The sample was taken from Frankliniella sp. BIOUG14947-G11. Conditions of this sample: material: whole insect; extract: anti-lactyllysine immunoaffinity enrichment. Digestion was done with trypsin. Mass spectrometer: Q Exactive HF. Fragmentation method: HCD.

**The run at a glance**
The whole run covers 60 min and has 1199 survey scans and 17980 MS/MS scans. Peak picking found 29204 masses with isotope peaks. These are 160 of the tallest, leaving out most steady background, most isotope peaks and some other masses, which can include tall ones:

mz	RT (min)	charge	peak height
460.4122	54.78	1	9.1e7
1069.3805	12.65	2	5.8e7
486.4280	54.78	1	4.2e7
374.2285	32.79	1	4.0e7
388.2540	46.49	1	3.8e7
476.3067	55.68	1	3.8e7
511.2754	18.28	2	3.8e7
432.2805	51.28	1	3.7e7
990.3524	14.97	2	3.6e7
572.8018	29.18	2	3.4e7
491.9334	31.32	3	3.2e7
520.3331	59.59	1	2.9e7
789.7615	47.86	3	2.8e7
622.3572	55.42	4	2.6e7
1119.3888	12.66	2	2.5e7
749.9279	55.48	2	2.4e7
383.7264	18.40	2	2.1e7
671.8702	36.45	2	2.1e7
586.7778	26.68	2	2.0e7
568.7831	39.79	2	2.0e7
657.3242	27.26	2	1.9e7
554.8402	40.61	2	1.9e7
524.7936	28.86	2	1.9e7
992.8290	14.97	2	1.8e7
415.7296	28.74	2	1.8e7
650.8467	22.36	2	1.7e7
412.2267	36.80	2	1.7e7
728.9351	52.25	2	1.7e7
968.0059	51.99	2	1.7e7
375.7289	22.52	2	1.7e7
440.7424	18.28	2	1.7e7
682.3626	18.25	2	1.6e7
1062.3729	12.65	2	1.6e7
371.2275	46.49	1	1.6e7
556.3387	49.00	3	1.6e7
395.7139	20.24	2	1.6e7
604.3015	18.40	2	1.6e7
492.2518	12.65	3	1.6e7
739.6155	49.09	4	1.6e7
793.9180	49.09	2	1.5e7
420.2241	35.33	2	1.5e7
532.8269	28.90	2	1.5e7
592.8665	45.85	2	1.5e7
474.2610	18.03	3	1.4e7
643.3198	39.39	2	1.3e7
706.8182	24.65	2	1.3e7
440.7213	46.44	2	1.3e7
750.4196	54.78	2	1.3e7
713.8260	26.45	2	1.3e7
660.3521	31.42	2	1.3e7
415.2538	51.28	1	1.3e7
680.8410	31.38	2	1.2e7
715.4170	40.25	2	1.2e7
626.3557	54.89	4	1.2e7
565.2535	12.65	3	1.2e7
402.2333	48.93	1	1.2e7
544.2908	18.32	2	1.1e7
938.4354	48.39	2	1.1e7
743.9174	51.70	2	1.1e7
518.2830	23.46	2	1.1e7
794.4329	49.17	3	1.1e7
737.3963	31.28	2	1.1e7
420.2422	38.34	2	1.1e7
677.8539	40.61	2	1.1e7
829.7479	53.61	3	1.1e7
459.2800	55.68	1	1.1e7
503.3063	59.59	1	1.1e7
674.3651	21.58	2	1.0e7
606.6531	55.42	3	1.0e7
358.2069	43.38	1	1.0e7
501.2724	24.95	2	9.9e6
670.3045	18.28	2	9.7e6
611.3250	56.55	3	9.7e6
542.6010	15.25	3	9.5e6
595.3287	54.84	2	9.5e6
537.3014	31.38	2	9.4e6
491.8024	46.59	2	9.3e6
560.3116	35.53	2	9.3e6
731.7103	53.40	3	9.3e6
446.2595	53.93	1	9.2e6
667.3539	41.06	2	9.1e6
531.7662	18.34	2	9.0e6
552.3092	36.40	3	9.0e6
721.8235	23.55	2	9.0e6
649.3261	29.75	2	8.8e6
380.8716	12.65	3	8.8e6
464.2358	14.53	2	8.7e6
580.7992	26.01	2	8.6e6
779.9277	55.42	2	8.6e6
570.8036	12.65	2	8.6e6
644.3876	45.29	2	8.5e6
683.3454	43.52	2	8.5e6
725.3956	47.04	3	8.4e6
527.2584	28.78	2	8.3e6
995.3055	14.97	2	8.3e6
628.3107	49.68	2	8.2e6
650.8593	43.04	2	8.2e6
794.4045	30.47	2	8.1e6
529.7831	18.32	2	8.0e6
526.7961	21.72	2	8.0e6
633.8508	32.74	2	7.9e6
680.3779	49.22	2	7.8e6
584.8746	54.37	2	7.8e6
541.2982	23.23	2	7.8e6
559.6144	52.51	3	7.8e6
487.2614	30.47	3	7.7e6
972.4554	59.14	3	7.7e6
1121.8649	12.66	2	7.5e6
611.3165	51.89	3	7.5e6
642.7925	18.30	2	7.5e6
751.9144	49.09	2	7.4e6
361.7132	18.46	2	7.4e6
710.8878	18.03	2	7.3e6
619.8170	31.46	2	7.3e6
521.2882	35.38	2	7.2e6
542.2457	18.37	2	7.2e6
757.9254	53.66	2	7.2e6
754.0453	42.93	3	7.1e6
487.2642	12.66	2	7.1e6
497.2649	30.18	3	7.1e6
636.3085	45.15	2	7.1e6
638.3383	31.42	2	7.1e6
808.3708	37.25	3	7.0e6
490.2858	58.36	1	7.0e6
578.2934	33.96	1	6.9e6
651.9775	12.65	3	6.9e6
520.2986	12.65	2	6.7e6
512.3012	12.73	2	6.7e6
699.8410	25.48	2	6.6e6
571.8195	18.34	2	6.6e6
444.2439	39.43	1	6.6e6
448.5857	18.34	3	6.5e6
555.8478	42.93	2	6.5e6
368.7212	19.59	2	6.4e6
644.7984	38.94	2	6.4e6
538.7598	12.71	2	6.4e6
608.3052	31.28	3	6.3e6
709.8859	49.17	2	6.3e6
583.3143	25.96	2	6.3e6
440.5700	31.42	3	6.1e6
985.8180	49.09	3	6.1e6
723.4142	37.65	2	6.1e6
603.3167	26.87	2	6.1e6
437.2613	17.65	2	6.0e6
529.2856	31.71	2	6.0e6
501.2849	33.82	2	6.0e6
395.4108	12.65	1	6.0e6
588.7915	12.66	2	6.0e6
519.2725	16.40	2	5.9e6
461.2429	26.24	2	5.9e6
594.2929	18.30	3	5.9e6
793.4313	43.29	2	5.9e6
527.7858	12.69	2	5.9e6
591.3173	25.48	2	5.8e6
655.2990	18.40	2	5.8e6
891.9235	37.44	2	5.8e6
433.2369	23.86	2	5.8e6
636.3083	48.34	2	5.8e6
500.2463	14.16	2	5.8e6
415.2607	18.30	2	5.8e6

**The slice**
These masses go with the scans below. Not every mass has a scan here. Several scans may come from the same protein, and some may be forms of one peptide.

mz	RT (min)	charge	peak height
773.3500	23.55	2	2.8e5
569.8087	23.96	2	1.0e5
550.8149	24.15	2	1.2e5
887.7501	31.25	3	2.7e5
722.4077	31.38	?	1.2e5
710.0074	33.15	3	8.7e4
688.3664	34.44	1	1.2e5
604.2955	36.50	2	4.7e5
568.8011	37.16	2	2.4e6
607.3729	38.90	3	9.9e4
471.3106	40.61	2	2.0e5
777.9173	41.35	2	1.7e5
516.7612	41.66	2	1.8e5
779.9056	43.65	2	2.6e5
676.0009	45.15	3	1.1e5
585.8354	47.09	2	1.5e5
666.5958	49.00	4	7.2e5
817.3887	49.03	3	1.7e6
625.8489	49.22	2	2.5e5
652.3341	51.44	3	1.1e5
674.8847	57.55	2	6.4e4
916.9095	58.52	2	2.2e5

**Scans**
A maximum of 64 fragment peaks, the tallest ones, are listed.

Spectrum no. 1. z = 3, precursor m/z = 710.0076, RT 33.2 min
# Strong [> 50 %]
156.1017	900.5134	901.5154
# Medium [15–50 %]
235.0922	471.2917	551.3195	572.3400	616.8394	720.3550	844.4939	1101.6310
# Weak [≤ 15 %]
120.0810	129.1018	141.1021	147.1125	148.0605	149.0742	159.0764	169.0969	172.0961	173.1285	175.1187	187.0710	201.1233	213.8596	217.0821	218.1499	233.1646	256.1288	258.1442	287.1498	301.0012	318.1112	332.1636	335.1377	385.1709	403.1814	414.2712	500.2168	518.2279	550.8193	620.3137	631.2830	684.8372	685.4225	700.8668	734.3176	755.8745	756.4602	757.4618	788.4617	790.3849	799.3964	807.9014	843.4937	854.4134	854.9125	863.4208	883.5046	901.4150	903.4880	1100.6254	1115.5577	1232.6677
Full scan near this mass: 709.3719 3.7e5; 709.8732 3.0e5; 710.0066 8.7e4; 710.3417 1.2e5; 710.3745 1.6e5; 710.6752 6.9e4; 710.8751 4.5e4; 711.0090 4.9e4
Assigned peaks:
- 235.0922: y2
- 720.3550: b12^2
- 403.1814: y4
- 755.8745: b13^2
- 854.9125: b15-NH3^2
- 863.4208: b15^2
- 854.4134: b15-H2O^2
- 790.3849: b14-H2O^2
- 684.8372: b11^2
- 148.0605: y1
- 233.1646: a2
- 620.3137: b10^2
- 120.0810: immonium F
- 385.1709: y4-H2O
- 799.3964: b14^2
- 217.0821: y2-H2O
Best match: FINYHHLGGK(+72.02)EAASQPASE
Chance of being right: 0.40
Other contenders: another sequence or form, 0.60

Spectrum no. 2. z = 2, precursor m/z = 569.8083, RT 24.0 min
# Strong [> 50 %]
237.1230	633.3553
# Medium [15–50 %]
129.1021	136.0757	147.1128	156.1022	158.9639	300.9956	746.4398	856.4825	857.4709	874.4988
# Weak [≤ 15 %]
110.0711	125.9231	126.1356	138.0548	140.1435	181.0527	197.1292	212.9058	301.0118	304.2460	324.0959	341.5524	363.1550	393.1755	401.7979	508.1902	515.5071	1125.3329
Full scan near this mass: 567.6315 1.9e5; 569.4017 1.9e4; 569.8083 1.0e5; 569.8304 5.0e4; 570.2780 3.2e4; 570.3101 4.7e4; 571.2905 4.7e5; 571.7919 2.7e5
Assigned peaks:
- 237.1230: a2
- 633.3553: y5
- 746.4398: y6
- 874.4988: y7
- 857.4709: y7-NH3
- 136.0757: immonium Y
- 129.1021: y1-H2O
- 147.1128: y1
- 856.4825: y7-H2O
- 393.1755: b3
Best match: TYQLGK(+72.02)QTK
Chance of being right: 0.85
Other contenders: another sequence or form, 0.15

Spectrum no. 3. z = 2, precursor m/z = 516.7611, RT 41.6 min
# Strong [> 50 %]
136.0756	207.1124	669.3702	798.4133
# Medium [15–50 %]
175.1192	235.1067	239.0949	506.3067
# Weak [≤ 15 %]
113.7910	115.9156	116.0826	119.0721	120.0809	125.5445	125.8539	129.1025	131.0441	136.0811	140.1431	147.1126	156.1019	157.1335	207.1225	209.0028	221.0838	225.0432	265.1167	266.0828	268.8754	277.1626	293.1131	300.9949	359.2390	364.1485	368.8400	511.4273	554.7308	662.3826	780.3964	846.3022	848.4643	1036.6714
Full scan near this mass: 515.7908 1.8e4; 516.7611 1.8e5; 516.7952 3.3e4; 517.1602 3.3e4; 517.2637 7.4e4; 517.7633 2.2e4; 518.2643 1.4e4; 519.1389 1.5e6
Assigned peaks:
- 207.1124: a2
- 798.4133: y6
- 136.0756: immonium Y
- 669.3702: y5
- 235.1067: b2
- 506.3067: y4
- 175.1192: y1
- 120.0809: immonium F
- 293.1131: int YE
- 780.3964: y6-H2O
- 359.2390: y3
- 364.1485: b3
- 265.1167: int YE-CO
Best match: AYEYFIAR
Chance of being right: 0.99

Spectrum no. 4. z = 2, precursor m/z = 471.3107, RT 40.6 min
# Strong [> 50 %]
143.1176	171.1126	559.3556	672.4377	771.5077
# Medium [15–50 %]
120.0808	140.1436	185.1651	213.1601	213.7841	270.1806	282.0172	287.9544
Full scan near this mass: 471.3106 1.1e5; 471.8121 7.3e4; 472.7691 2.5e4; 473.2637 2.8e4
Assigned peaks:
- 559.3556: y4
- 672.4377: y5
- 771.5077: y6
- 171.1126: b2
- 143.1176: a2
- 270.1806: b3
- 185.1651: int VL-CO
- 213.1601: int VL
Best match: AVVLAK(+72.02)LR
Chance of being right: 0.40
Other contenders: another sequence or form, 0.60

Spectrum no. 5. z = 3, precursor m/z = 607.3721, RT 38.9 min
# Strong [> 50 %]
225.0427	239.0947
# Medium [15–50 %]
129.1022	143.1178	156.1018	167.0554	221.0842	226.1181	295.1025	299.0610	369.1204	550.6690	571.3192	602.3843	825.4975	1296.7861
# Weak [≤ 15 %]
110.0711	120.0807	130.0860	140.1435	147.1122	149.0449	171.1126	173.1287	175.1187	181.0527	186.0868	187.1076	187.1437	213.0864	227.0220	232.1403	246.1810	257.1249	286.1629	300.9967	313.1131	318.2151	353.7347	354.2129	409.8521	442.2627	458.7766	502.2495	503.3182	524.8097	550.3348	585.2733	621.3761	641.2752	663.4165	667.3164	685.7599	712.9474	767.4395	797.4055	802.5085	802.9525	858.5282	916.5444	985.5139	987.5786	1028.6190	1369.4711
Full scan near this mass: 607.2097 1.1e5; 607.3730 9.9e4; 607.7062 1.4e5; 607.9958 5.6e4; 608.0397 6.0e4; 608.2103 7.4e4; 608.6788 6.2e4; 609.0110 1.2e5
Assigned peaks:
- 143.1178: a2
- 550.6690: y15^3
- 825.4975: y15^2
- 1296.7861: y12
- 129.1022: y1-H2O
- 602.3843: y6
- 171.1126: b2
- 503.3182: y5
- 354.2129: int PQK
- 147.1122: y1
- 916.5444: y8
- 987.5786: y9
- 712.9474: y13^2
- 130.0860: y1-NH3
- 663.4165: int PQKPVI
- 550.3348: int PQKPV
- 246.1810: y2
- 458.7766: y8^2
- 621.3761: b6
- 802.5085: y7
- 173.1287: y3^2
Best match: AVPQKPVIANK(+72.02)VTGVVK
Chance of being right: 0.90

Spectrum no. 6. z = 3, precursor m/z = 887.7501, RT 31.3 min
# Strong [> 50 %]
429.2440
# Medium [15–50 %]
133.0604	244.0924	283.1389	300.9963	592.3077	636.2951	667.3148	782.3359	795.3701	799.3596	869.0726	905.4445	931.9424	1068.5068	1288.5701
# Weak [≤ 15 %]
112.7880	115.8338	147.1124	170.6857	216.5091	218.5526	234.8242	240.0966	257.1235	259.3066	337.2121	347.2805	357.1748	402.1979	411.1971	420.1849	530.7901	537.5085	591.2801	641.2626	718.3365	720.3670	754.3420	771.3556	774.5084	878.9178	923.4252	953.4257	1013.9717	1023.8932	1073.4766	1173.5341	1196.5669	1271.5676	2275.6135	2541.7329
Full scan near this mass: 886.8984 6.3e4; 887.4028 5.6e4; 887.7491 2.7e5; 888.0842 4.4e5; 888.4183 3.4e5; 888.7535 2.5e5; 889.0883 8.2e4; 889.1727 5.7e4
Assigned peaks:
- 429.2440: y4
- 931.9424: y16^2
- 1068.5068: y9
- 905.4445: y8
- 592.3077: y5
- 283.1389: int PGQ
- 667.3148: int PGQQQQ
- 1196.5669: y10
- 411.1971: int PGQQ
- 923.4252: y16-NH3^2
- 420.1849: int QQY
- 147.1124: y1
- 720.3670: y6
- 718.3365: y12-NH3^2
Best match: YAGQ(+0.98)K(+86.04)YPGQQQQQYGQQYPGQK at M+1
Chance of being right: 0.10
Other contenders: YAGQK(+86.04)YPGQQ(+0.98)QQQYGQQYPGQK at M+1, 0.05; YAGQK(+86.04)YPGQQQ(+0.98)QQYGQQYPGQK at M+1, 0.05; YAGQK(+86.04)YPGQQQQQYGQQYPGQK at M+2, 0.05; another sequence or form, 0.75
The 1 Da shift has two readings: isotope or deamidation.

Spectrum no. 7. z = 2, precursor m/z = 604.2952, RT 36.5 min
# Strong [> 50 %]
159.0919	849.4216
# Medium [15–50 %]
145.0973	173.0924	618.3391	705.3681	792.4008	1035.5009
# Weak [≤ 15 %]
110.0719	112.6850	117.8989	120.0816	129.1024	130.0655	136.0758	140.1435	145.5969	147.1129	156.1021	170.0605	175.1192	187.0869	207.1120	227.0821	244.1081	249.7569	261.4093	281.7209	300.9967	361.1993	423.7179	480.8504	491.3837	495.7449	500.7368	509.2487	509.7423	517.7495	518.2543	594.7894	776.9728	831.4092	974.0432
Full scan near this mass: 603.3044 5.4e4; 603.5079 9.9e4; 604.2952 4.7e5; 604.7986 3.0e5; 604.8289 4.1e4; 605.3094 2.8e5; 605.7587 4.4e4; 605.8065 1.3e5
Assigned peaks:
- 849.4216: y7
- 159.0919: immonium W
- 1035.5009: y8
- 792.4008: y6
- 145.0973: a2
- 173.0924: b2
- 618.3391: y4
- 705.3681: y5
- 509.7423: y8-NH3^2
- 518.2543: y8^2
- 175.1192: y1
- 831.4092: y7-H2O
- 244.1081: int WG
- 509.2487: y8-H2O^2
- 361.1993: y2
Best match: TAWGSSGK(+72.02)WR
Chance of being right: 0.90

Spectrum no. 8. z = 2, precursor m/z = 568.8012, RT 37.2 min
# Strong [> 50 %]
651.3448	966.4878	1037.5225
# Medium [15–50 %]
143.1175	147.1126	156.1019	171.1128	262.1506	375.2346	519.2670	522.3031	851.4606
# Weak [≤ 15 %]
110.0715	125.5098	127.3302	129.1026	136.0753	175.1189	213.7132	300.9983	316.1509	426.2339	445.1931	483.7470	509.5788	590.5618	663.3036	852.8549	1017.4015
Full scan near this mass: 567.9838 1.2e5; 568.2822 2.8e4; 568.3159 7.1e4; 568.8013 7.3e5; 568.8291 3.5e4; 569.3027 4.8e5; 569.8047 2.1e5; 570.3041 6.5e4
Assigned peaks:
- 966.4878: y7
- 651.3448: y5
- 1037.5225: y8
- 522.3031: y4
- 143.1175: a2
- 851.4606: y6
- 171.1128: b2
- 375.2346: y3
- 262.1506: y2
- 519.2670: y8^2
- 483.7470: y7^2
- 175.1189: y1
- 426.2339: y6^2
- 316.1509: int DK(+72.02)
- 445.1931: int DK(+72.02)E
Best match: VADK(+72.02)EFLSR
Chance of being right: 0.75
Other contenders: another sequence or form, 0.25

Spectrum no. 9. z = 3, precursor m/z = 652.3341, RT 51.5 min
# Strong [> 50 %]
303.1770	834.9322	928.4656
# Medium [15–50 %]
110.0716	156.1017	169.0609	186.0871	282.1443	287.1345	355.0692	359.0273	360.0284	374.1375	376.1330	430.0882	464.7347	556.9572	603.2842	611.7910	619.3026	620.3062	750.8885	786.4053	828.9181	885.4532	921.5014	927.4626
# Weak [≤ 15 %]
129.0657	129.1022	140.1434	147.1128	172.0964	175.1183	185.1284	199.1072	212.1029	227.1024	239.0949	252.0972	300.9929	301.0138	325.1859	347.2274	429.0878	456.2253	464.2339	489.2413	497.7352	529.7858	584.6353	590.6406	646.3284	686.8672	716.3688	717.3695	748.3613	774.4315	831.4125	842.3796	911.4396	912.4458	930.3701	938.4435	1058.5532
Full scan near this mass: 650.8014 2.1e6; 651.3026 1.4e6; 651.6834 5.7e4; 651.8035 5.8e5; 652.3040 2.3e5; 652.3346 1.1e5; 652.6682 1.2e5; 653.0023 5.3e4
Assigned peaks:
- 834.9322: y14^2
- 186.0871: b2
- 556.9572: y14^3
- 885.4532: y15^2
- 750.8885: y12^2
- 786.4053: y13^2
- 169.0609: b2-NH3
- 287.1345: b3
- 921.5014: y7
- 110.0716: immonium H
- 774.4315: y6
- 1058.5532: y8
- 129.1022: y1-H2O
- 147.1128: y1
- 529.7858: y8^2
- 646.3284: precursor-H2O^3
- 590.6406: y15^3
- 347.2274: y2
Best match: GQTPAEAELHFLENAK(+72.02)K
Chance of being right: 0.90

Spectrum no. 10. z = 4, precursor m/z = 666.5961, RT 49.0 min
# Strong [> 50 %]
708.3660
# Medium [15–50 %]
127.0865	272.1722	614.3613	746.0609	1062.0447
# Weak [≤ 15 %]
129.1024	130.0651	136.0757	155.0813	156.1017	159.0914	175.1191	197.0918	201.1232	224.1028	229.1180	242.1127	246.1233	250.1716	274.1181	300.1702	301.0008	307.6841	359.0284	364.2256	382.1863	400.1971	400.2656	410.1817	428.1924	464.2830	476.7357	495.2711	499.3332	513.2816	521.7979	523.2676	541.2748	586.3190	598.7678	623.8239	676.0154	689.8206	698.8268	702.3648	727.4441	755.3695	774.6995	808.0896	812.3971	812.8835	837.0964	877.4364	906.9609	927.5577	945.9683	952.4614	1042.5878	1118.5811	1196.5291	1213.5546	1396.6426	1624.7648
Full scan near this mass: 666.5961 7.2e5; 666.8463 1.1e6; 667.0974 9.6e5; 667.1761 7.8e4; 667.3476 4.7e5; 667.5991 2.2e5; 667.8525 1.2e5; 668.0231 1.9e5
Assigned peaks:
- 708.3660: y18^3
- 746.0609: y19^3
- 1062.0447: y18^2
- 614.3613: y5
- 272.1722: y2
- 127.0865: a2
- 727.4441: y6
- 155.0813: b2
- 201.1232: int ID-CO
- 499.3332: y4
- 274.1181: int SW
- 513.2816: y8-NH3^2
- 242.1127: b3
- 837.0964: y21^3
- 400.1971: a4
- 523.2676: b5-H2O
- 400.2656: y3
- 159.0914: immonium W
- 410.1817: b4-H2O
- 464.2830: y7^2
- 808.0896: y20^3
- 755.3695: b20^3
- 364.2256: y6^2
- 250.1716: y4^2
- 541.2748: b5
- 229.1180: int ID
- 927.5577: y7
- 307.6841: y5^2
- 586.3190: y9^2
- 428.1924: b4
- 1042.5878: y8
- 246.1233: int SW-CO
- 224.1028: b3-H2O
- 1118.5811: y19^2
- 175.1191: y1
- 906.9609: y15^2
- 676.0154: y17^3
- 300.1702: int WL
- 521.7979: y8^2
Best match: GPSWLPGRPWTGAEEDK(+72.02)IDVKPR
Chance of being right: 0.90

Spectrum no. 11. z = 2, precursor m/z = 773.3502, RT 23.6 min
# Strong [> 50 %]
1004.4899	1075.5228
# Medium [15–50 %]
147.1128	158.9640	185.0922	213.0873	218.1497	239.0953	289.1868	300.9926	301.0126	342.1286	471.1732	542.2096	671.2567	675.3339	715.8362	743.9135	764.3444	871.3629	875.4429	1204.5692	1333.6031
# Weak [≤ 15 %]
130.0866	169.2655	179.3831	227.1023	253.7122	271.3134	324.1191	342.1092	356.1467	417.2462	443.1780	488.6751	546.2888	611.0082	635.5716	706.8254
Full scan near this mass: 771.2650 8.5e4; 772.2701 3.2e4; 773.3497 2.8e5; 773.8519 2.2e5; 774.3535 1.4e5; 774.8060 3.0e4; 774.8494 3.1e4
Assigned peaks:
- 1075.5228: y9
- 1004.4899: y8
- 342.1286: b3
- 213.0873: b2
- 875.4429: y7
- 1204.5692: y10
- 471.1732: b4
- 542.2096: b5
- 185.0922: a2
- 147.1128: y1
- 715.8362: y12^2
- 289.1868: y3
- 675.3339: y6
- 218.1497: y2
- 1333.6031: y11
- 764.3444: precursor-H2O^2
- 671.2567: b6
- 871.3629: b7
- 546.2888: y5
- 443.1780: a4
- 227.1023: int PE
- 417.2462: y4
- 130.0866: y1-NH3
- 324.1191: b3-H2O
- 356.1467: int PEE
- 706.8254: y12-H2O^2
Best match: DPEEAEK(+72.02)EEQAAK
Chance of being right: 0.90

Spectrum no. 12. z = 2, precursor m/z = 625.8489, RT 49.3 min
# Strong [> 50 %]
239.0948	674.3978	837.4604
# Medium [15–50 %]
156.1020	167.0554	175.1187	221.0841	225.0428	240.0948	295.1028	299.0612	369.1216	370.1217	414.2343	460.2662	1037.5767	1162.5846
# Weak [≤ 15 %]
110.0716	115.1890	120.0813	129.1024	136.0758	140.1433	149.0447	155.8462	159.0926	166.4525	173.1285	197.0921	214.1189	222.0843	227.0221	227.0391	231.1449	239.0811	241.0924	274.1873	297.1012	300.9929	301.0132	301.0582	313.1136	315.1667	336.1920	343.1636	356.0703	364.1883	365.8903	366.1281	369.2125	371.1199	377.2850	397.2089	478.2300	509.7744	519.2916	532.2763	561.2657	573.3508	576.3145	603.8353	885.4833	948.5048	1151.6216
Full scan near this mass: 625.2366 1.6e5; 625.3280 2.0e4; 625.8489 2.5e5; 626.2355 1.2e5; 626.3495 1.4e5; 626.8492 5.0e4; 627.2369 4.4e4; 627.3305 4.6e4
Assigned peaks:
- 837.4604: y6
- 674.3978: y5
- 1037.5767: y7
- 414.2343: b3
- 460.2662: y3
- 175.1187: y1
- 274.1873: y2
- 519.2916: y7^2
- 214.1189: b2
- 573.3508: y4
- 136.0758: immonium Y
- 478.2300: int NK(+72.02)Y
- 1151.6216: y8
- 197.0921: b2-NH3
- 576.3145: y8^2
- 397.2089: b3-NH3
- 159.0926: immonium W
Best match: VNK(+72.02)YTIWVR
Chance of being right: 0.90

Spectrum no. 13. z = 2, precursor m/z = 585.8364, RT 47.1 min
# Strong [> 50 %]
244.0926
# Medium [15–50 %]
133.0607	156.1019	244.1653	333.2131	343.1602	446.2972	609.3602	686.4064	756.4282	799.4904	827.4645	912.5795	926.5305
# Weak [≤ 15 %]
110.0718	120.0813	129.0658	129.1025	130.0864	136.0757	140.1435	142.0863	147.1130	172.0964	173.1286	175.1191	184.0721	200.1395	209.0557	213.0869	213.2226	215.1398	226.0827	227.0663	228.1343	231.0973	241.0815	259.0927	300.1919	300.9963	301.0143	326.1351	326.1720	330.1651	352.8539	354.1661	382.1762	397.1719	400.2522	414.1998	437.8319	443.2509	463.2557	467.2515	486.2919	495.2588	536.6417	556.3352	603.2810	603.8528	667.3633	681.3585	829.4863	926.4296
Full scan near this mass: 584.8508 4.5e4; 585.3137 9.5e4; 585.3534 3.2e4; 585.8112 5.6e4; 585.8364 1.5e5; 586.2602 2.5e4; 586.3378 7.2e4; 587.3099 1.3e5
Assigned peaks:
- 244.1653: y2
- 686.4064: y5
- 799.4904: y6
- 912.5795: y7
- 443.2509: int LK(+72.02)E
- 147.1130: y1
- 129.1025: y1-H2O
- 259.0927: b2
- 486.2919: y4
- 556.3352: int ELLK(+72.02)
- 231.0973: a2
- 241.0815: b2-H2O
- 354.1661: b3-H2O
- 130.0864: y1-NH3
- 400.2522: y6^2
- 467.2515: b4-H2O
- 667.3633: b5-H2O
Best match: EELLK(+72.02)EIPK
Chance of being right: 0.90

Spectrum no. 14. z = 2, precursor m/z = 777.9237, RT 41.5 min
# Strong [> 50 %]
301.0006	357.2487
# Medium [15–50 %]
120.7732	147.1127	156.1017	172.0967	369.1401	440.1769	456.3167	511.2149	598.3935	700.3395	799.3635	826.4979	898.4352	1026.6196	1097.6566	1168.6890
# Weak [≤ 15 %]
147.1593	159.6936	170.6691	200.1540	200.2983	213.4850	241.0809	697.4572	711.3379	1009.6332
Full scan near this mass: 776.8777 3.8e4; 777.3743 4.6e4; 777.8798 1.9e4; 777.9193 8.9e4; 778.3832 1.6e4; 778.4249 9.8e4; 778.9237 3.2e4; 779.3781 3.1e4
Assigned peaks:
- 357.2487: y3
- 440.1769: b4-H2O
- 826.4979: y8
- 147.1127: y1
- 456.3167: y4
- 1026.6196: y9
- 1097.6566: y10
- 369.1401: b3-H2O
- 1168.6890: y11
- 598.3935: y6
- 511.2149: b5-H2O
- 697.4572: y7
- 711.3379: b6-H2O
- 241.0809: b2-H2O
Best match: EEQAAK(+72.02)EVAAVPIK
Chance of being right: 0.90

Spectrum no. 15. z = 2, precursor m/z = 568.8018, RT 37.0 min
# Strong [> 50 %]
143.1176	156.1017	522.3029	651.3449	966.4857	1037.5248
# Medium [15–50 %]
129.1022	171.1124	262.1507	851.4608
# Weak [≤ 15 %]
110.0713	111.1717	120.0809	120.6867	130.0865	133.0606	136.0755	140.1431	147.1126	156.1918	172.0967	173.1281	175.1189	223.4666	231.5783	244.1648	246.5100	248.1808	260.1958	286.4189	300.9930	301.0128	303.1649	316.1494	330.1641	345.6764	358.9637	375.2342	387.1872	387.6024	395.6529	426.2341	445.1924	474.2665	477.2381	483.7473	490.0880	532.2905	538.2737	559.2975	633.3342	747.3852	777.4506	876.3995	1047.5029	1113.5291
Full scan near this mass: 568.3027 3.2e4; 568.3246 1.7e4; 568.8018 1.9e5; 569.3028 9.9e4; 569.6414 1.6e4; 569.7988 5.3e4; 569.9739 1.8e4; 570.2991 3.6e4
Assigned peaks:
- 966.4857: y7
- 651.3449: y5
- 522.3029: y4
- 1037.5248: y8
- 143.1176: a2
- 851.4608: y6
- 262.1507: y2
- 171.1124: b2
- 120.0809: immonium F
- 375.2342: y3
- 483.7473: y7^2
- 175.1189: y1
- 387.1872: int ADK(+72.02)
- 316.1494: int DK(+72.02)
- 426.2341: y6^2
- 445.1924: int DK(+72.02)E
- 330.1641: int K(+72.02)E
- 633.3342: y5-H2O
Best match: VADK(+72.02)EFLSR
Chance of being right: 0.75
Other contenders: another sequence or form, 0.25

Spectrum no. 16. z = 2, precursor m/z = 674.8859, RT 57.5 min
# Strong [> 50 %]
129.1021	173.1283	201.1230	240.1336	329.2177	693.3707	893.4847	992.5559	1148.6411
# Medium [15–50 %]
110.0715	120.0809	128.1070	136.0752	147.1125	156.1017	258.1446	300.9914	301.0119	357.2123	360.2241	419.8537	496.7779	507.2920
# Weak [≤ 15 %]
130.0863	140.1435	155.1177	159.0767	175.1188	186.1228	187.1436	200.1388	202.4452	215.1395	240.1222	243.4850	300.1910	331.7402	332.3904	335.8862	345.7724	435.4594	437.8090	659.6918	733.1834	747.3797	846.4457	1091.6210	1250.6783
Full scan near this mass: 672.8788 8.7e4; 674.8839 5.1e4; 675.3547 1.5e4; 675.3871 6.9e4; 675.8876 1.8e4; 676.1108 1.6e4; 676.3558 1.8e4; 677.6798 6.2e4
Assigned peaks:
- 893.4847: y6
- 992.5559: y7
- 693.3707: y5
- 1148.6411: y9
- 201.1230: b2
- 173.1283: a2
- 129.1021: y1-H2O
- 329.2177: a4
- 240.1336: b3-H2O
- 357.2123: b4
- 258.1446: b3
- 507.2920: y4
- 360.2241: y3
- 120.0809: immonium F
- 147.1125: y1
- 496.7779: y7^2
- 1091.6210: y8
- 300.1910: int VK(+72.02)
- 130.0863: y1-NH3
- 159.0767: int TG
Best match: VTGVVK(+72.02)WFNVK
Chance of being right: 0.90

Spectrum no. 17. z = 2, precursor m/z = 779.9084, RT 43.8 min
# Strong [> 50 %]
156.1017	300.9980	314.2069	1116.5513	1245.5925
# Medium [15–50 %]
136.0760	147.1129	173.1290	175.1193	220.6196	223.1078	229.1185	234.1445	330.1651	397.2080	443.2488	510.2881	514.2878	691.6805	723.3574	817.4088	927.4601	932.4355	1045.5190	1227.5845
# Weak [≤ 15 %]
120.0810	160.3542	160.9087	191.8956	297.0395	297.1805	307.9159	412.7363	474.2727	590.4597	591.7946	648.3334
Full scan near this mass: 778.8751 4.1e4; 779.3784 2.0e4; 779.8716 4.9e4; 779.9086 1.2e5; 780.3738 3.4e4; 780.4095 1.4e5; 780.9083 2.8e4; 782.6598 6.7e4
Assigned peaks:
- 314.2069: b2
- 1245.5925: y11
- 1116.5513: y10
- 932.4355: y8
- 397.2080: y3
- 514.2878: b4
- 817.4088: y7
- 1045.5190: y9
- 443.2488: b3
- 330.1651: int K(+72.02)E
- 147.1129: y1
- 723.3574: y12^2
- 229.1185: int ID
- 234.1445: y2
- 136.0760: immonium Y
- 1227.5845: y11-H2O
- 510.2881: y4
- 297.1805: b2-NH3
Best match: IK(+72.02)EAIDSGYIYSK
Chance of being right: 0.90

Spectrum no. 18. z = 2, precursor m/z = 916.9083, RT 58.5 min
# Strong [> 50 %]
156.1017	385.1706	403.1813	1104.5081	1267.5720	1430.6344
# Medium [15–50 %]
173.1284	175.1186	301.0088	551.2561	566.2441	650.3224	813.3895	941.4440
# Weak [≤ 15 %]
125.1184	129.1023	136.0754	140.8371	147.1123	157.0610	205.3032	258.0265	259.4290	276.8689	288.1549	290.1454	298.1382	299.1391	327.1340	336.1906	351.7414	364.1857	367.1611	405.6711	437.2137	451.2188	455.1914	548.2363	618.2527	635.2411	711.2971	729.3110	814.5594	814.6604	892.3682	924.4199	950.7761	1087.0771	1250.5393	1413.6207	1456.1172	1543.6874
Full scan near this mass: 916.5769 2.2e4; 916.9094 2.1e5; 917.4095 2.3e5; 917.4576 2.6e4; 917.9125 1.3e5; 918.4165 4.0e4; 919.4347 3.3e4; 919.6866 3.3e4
Assigned peaks:
- 1267.5720: y9
- 403.1813: b3
- 1104.5081: y8
- 385.1706: b3-H2O
- 1430.6344: y10
- 813.3895: y6
- 941.4440: y7
- 551.2561: y4
- 175.1186: y1
- 566.2441: b4
- 650.3224: y5
- 136.0754: immonium Y
- 924.4199: y7-NH3
- 336.1906: int K(+72.02)Y-CO
- 288.1549: int SK(+72.02)
- 711.2971: b5-H2O
- 892.3682: b6
- 299.1391: int YY-CO
- 729.3110: b5
- 437.2137: y3
- 364.1857: int K(+72.02)Y
- 1250.5393: y9-NH3
- 290.1454: y2
- 1413.6207: y10-NH3
- 548.2363: b4-H2O
- 327.1340: int YY
- 455.1914: int YYQ
- 618.2527: int YYYQ
- 451.2188: int SK(+72.02)Y
Best match: DSK(+72.02)YYYQYVNFDR
Chance of being right: 0.90

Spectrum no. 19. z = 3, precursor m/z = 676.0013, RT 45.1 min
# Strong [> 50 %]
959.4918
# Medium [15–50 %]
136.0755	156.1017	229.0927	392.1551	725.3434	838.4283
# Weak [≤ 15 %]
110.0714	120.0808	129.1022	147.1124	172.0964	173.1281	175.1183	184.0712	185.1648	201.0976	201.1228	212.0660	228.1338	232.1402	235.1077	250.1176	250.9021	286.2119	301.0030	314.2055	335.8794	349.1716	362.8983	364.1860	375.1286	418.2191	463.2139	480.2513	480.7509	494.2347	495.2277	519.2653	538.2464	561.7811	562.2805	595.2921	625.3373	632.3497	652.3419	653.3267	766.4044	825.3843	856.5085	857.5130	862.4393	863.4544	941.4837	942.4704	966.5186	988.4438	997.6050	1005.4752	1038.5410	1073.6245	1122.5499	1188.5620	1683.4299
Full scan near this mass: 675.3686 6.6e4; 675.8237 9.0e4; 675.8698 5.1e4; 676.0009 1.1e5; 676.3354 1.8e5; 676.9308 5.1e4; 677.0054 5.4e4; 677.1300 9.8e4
Assigned peaks:
- 136.0755: immonium Y
- 725.3434: y6
- 838.4283: y7
- 562.2805: y5
- 463.2139: y4
- 494.2347: b4
- 120.0808: immonium F
- 129.1022: y1-H2O
- 110.0714: immonium H
- 1038.5410: y8
- 349.1716: y3
- 988.4438: b8
- 147.1124: y1
- 1188.5620: b9
- 825.3843: b7
- 228.1338: b2
Best match: LNHEPFSYK(+72.02)IYVNSDK
Chance of being right: 0.90

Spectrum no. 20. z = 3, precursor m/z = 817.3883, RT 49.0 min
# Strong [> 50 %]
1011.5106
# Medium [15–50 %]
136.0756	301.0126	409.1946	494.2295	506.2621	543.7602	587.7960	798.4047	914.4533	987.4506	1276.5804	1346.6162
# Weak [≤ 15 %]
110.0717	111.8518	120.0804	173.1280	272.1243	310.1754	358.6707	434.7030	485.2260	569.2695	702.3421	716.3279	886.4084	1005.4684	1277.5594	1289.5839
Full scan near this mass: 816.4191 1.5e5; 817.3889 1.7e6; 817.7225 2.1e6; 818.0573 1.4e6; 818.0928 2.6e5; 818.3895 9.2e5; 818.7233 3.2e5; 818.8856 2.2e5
Assigned peaks:
- 1011.5106: y8
- 136.0756: immonium Y
- 506.2621: y8^2
- 1346.6162: y11
- 987.4506: b8-NH3
- 494.2295: b8-NH3^2
- 914.4533: y7
- 543.7602: b9-NH3^2
- 587.7960: y9^2
- 702.3421: int PSFEQI
- 1289.5839: y10
- 886.4084: b7-NH3
- 310.1754: y2
- 120.0804: immonium F
- 272.1243: int VGD
- 110.0717: immonium H
Best match: HSK(+86.04)Q(+0.98)FTSTVGDYPSFEQIYK at M+1
Chance of being right: 0.35
Other contenders: HSK(+86.04)QFTSTVGDYPSFEQIYK at M+2, 0.05; another sequence or form, 0.60
The 1 Da shift has two readings: isotope or deamidation.

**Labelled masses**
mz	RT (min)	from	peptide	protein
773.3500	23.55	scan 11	DPEEAEK(+72.02)EEQAAK	Small ribosomal subunit protein uS2 (A0A6J1T0X7)
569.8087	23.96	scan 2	TYQLGK(+72.02)QTK	Digestive cysteine proteinase 1 isoform X1 (A0A6J1TAC5)
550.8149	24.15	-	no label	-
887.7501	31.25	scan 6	YAGQ(+0.98)K(+86.04)YPGQQQQQYGQQYPGQK at M+1 (only a guess)	Allergen Cr-PI-like (A0A6J1SMP2), if the peptide is right
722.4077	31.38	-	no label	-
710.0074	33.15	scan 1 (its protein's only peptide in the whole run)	FINYHHLGGK(+72.02)EAASQPASE (only a guess)	Mitochondrial pyruvate carrier (A0A6J1T0F7), if the peptide is right (rests on one peptide)
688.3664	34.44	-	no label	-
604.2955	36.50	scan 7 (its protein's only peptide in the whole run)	TAWGSSGK(+72.02)WR	Uncharacterized protein LOC113218205 (A0A6J1TRV4) (rests on one peptide)
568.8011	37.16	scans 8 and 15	VADK(+72.02)EFLSR (uncertain)	Allergen Cr-PI-like (A0A6J1SMP2), if the peptide is right
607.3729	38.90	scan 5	AVPQKPVIANK(+72.02)VTGVVK	Y-box-binding protein 2-B isoform X1 (A0A6J1S063)
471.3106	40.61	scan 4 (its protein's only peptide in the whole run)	AVVLAK(+72.02)LR (only a guess)	UDP-glucuronosyltransferase (A0A9C6XB24), if the peptide is right (rests on one peptide)
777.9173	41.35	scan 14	EEQAAK(+72.02)EVAAVPIK	Small ribosomal subunit protein uS2 (A0A6J1T0X7)
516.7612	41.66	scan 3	AYEYFIAR	Allergen Cr-PI-like (A0A6J1SMP2)
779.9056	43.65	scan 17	IK(+72.02)EAIDSGYIYSK	Allergen Cr-PI-like (A0A6J1SMP2)
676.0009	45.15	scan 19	LNHEPFSYK(+72.02)IYVNSDK	Allergen Cr-PI-like (A0A6J1SMP2)
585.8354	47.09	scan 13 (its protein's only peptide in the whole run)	EELLK(+72.02)EIPK	D-3-phosphoglycerate dehydrogenase isoform X1 (A0A9C6WY93) (rests on one peptide)
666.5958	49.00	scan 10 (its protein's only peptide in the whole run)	GPSWLPGRPWTGAEEDK(+72.02)IDVKPR	Alkylglycerol monooxygenase (A0A6J1SKC4) (rests on one peptide)
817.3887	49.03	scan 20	HSK(+86.04)Q(+0.98)FTSTVGDYPSFEQIYK at M+1 (only a guess)	Allergen Cr-PI-like (A0A6J1SMP2), if the peptide is right
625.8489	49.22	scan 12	VNK(+72.02)YTIWVR	Digestive cysteine proteinase 1 isoform X1 (A0A6J1TAC5)
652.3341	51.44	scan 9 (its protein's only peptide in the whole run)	GQTPAEAELHFLENAK(+72.02)K	Moesin/ezrin/radixin homolog 1 (A0A6J1TN28) (rests on one peptide)
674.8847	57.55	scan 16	VTGVVK(+72.02)WFNVK	Y-box-binding protein 2-B isoform X1 (A0A6J1S063)
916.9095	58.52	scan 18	DSK(+72.02)YYYQYVNFDR	Allergen Cr-PI-like (A0A6J1SMP2)

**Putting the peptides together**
- Scans 2 and 12: 2 peptides of Digestive cysteine proteinase 1 isoform X1 (LOC113212999, A0A6J1TAC5, Frankliniella occidentalis). These scans cover residues 78-86 and 156-164 of its 557 residues.
- Scans 3, 17, 18 and 19: 4 peptides of Allergen Cr-PI-like (LOC113208947, A0A6J1SMP2, Frankliniella occidentalis). These scans cover residues 239-246, 492-504, 653-668 and 709-721 of its 884 residues. Scans 6, 8, 15 and 20 may belong here too.
- Scans 5 and 16: 2 peptides of Y-box-binding protein 2-B isoform X1 (LOC113203495, A0A6J1S063, Frankliniella occidentalis). These scans cover residues 13-34 of its 296 residues.
- Scans 11 and 14: 2 peptides of Small ribosomal subunit protein uS2 (LOC113210520, A0A6J1T0X7, Frankliniella occidentalis). These scans cover residues 206-226 of its 318 residues.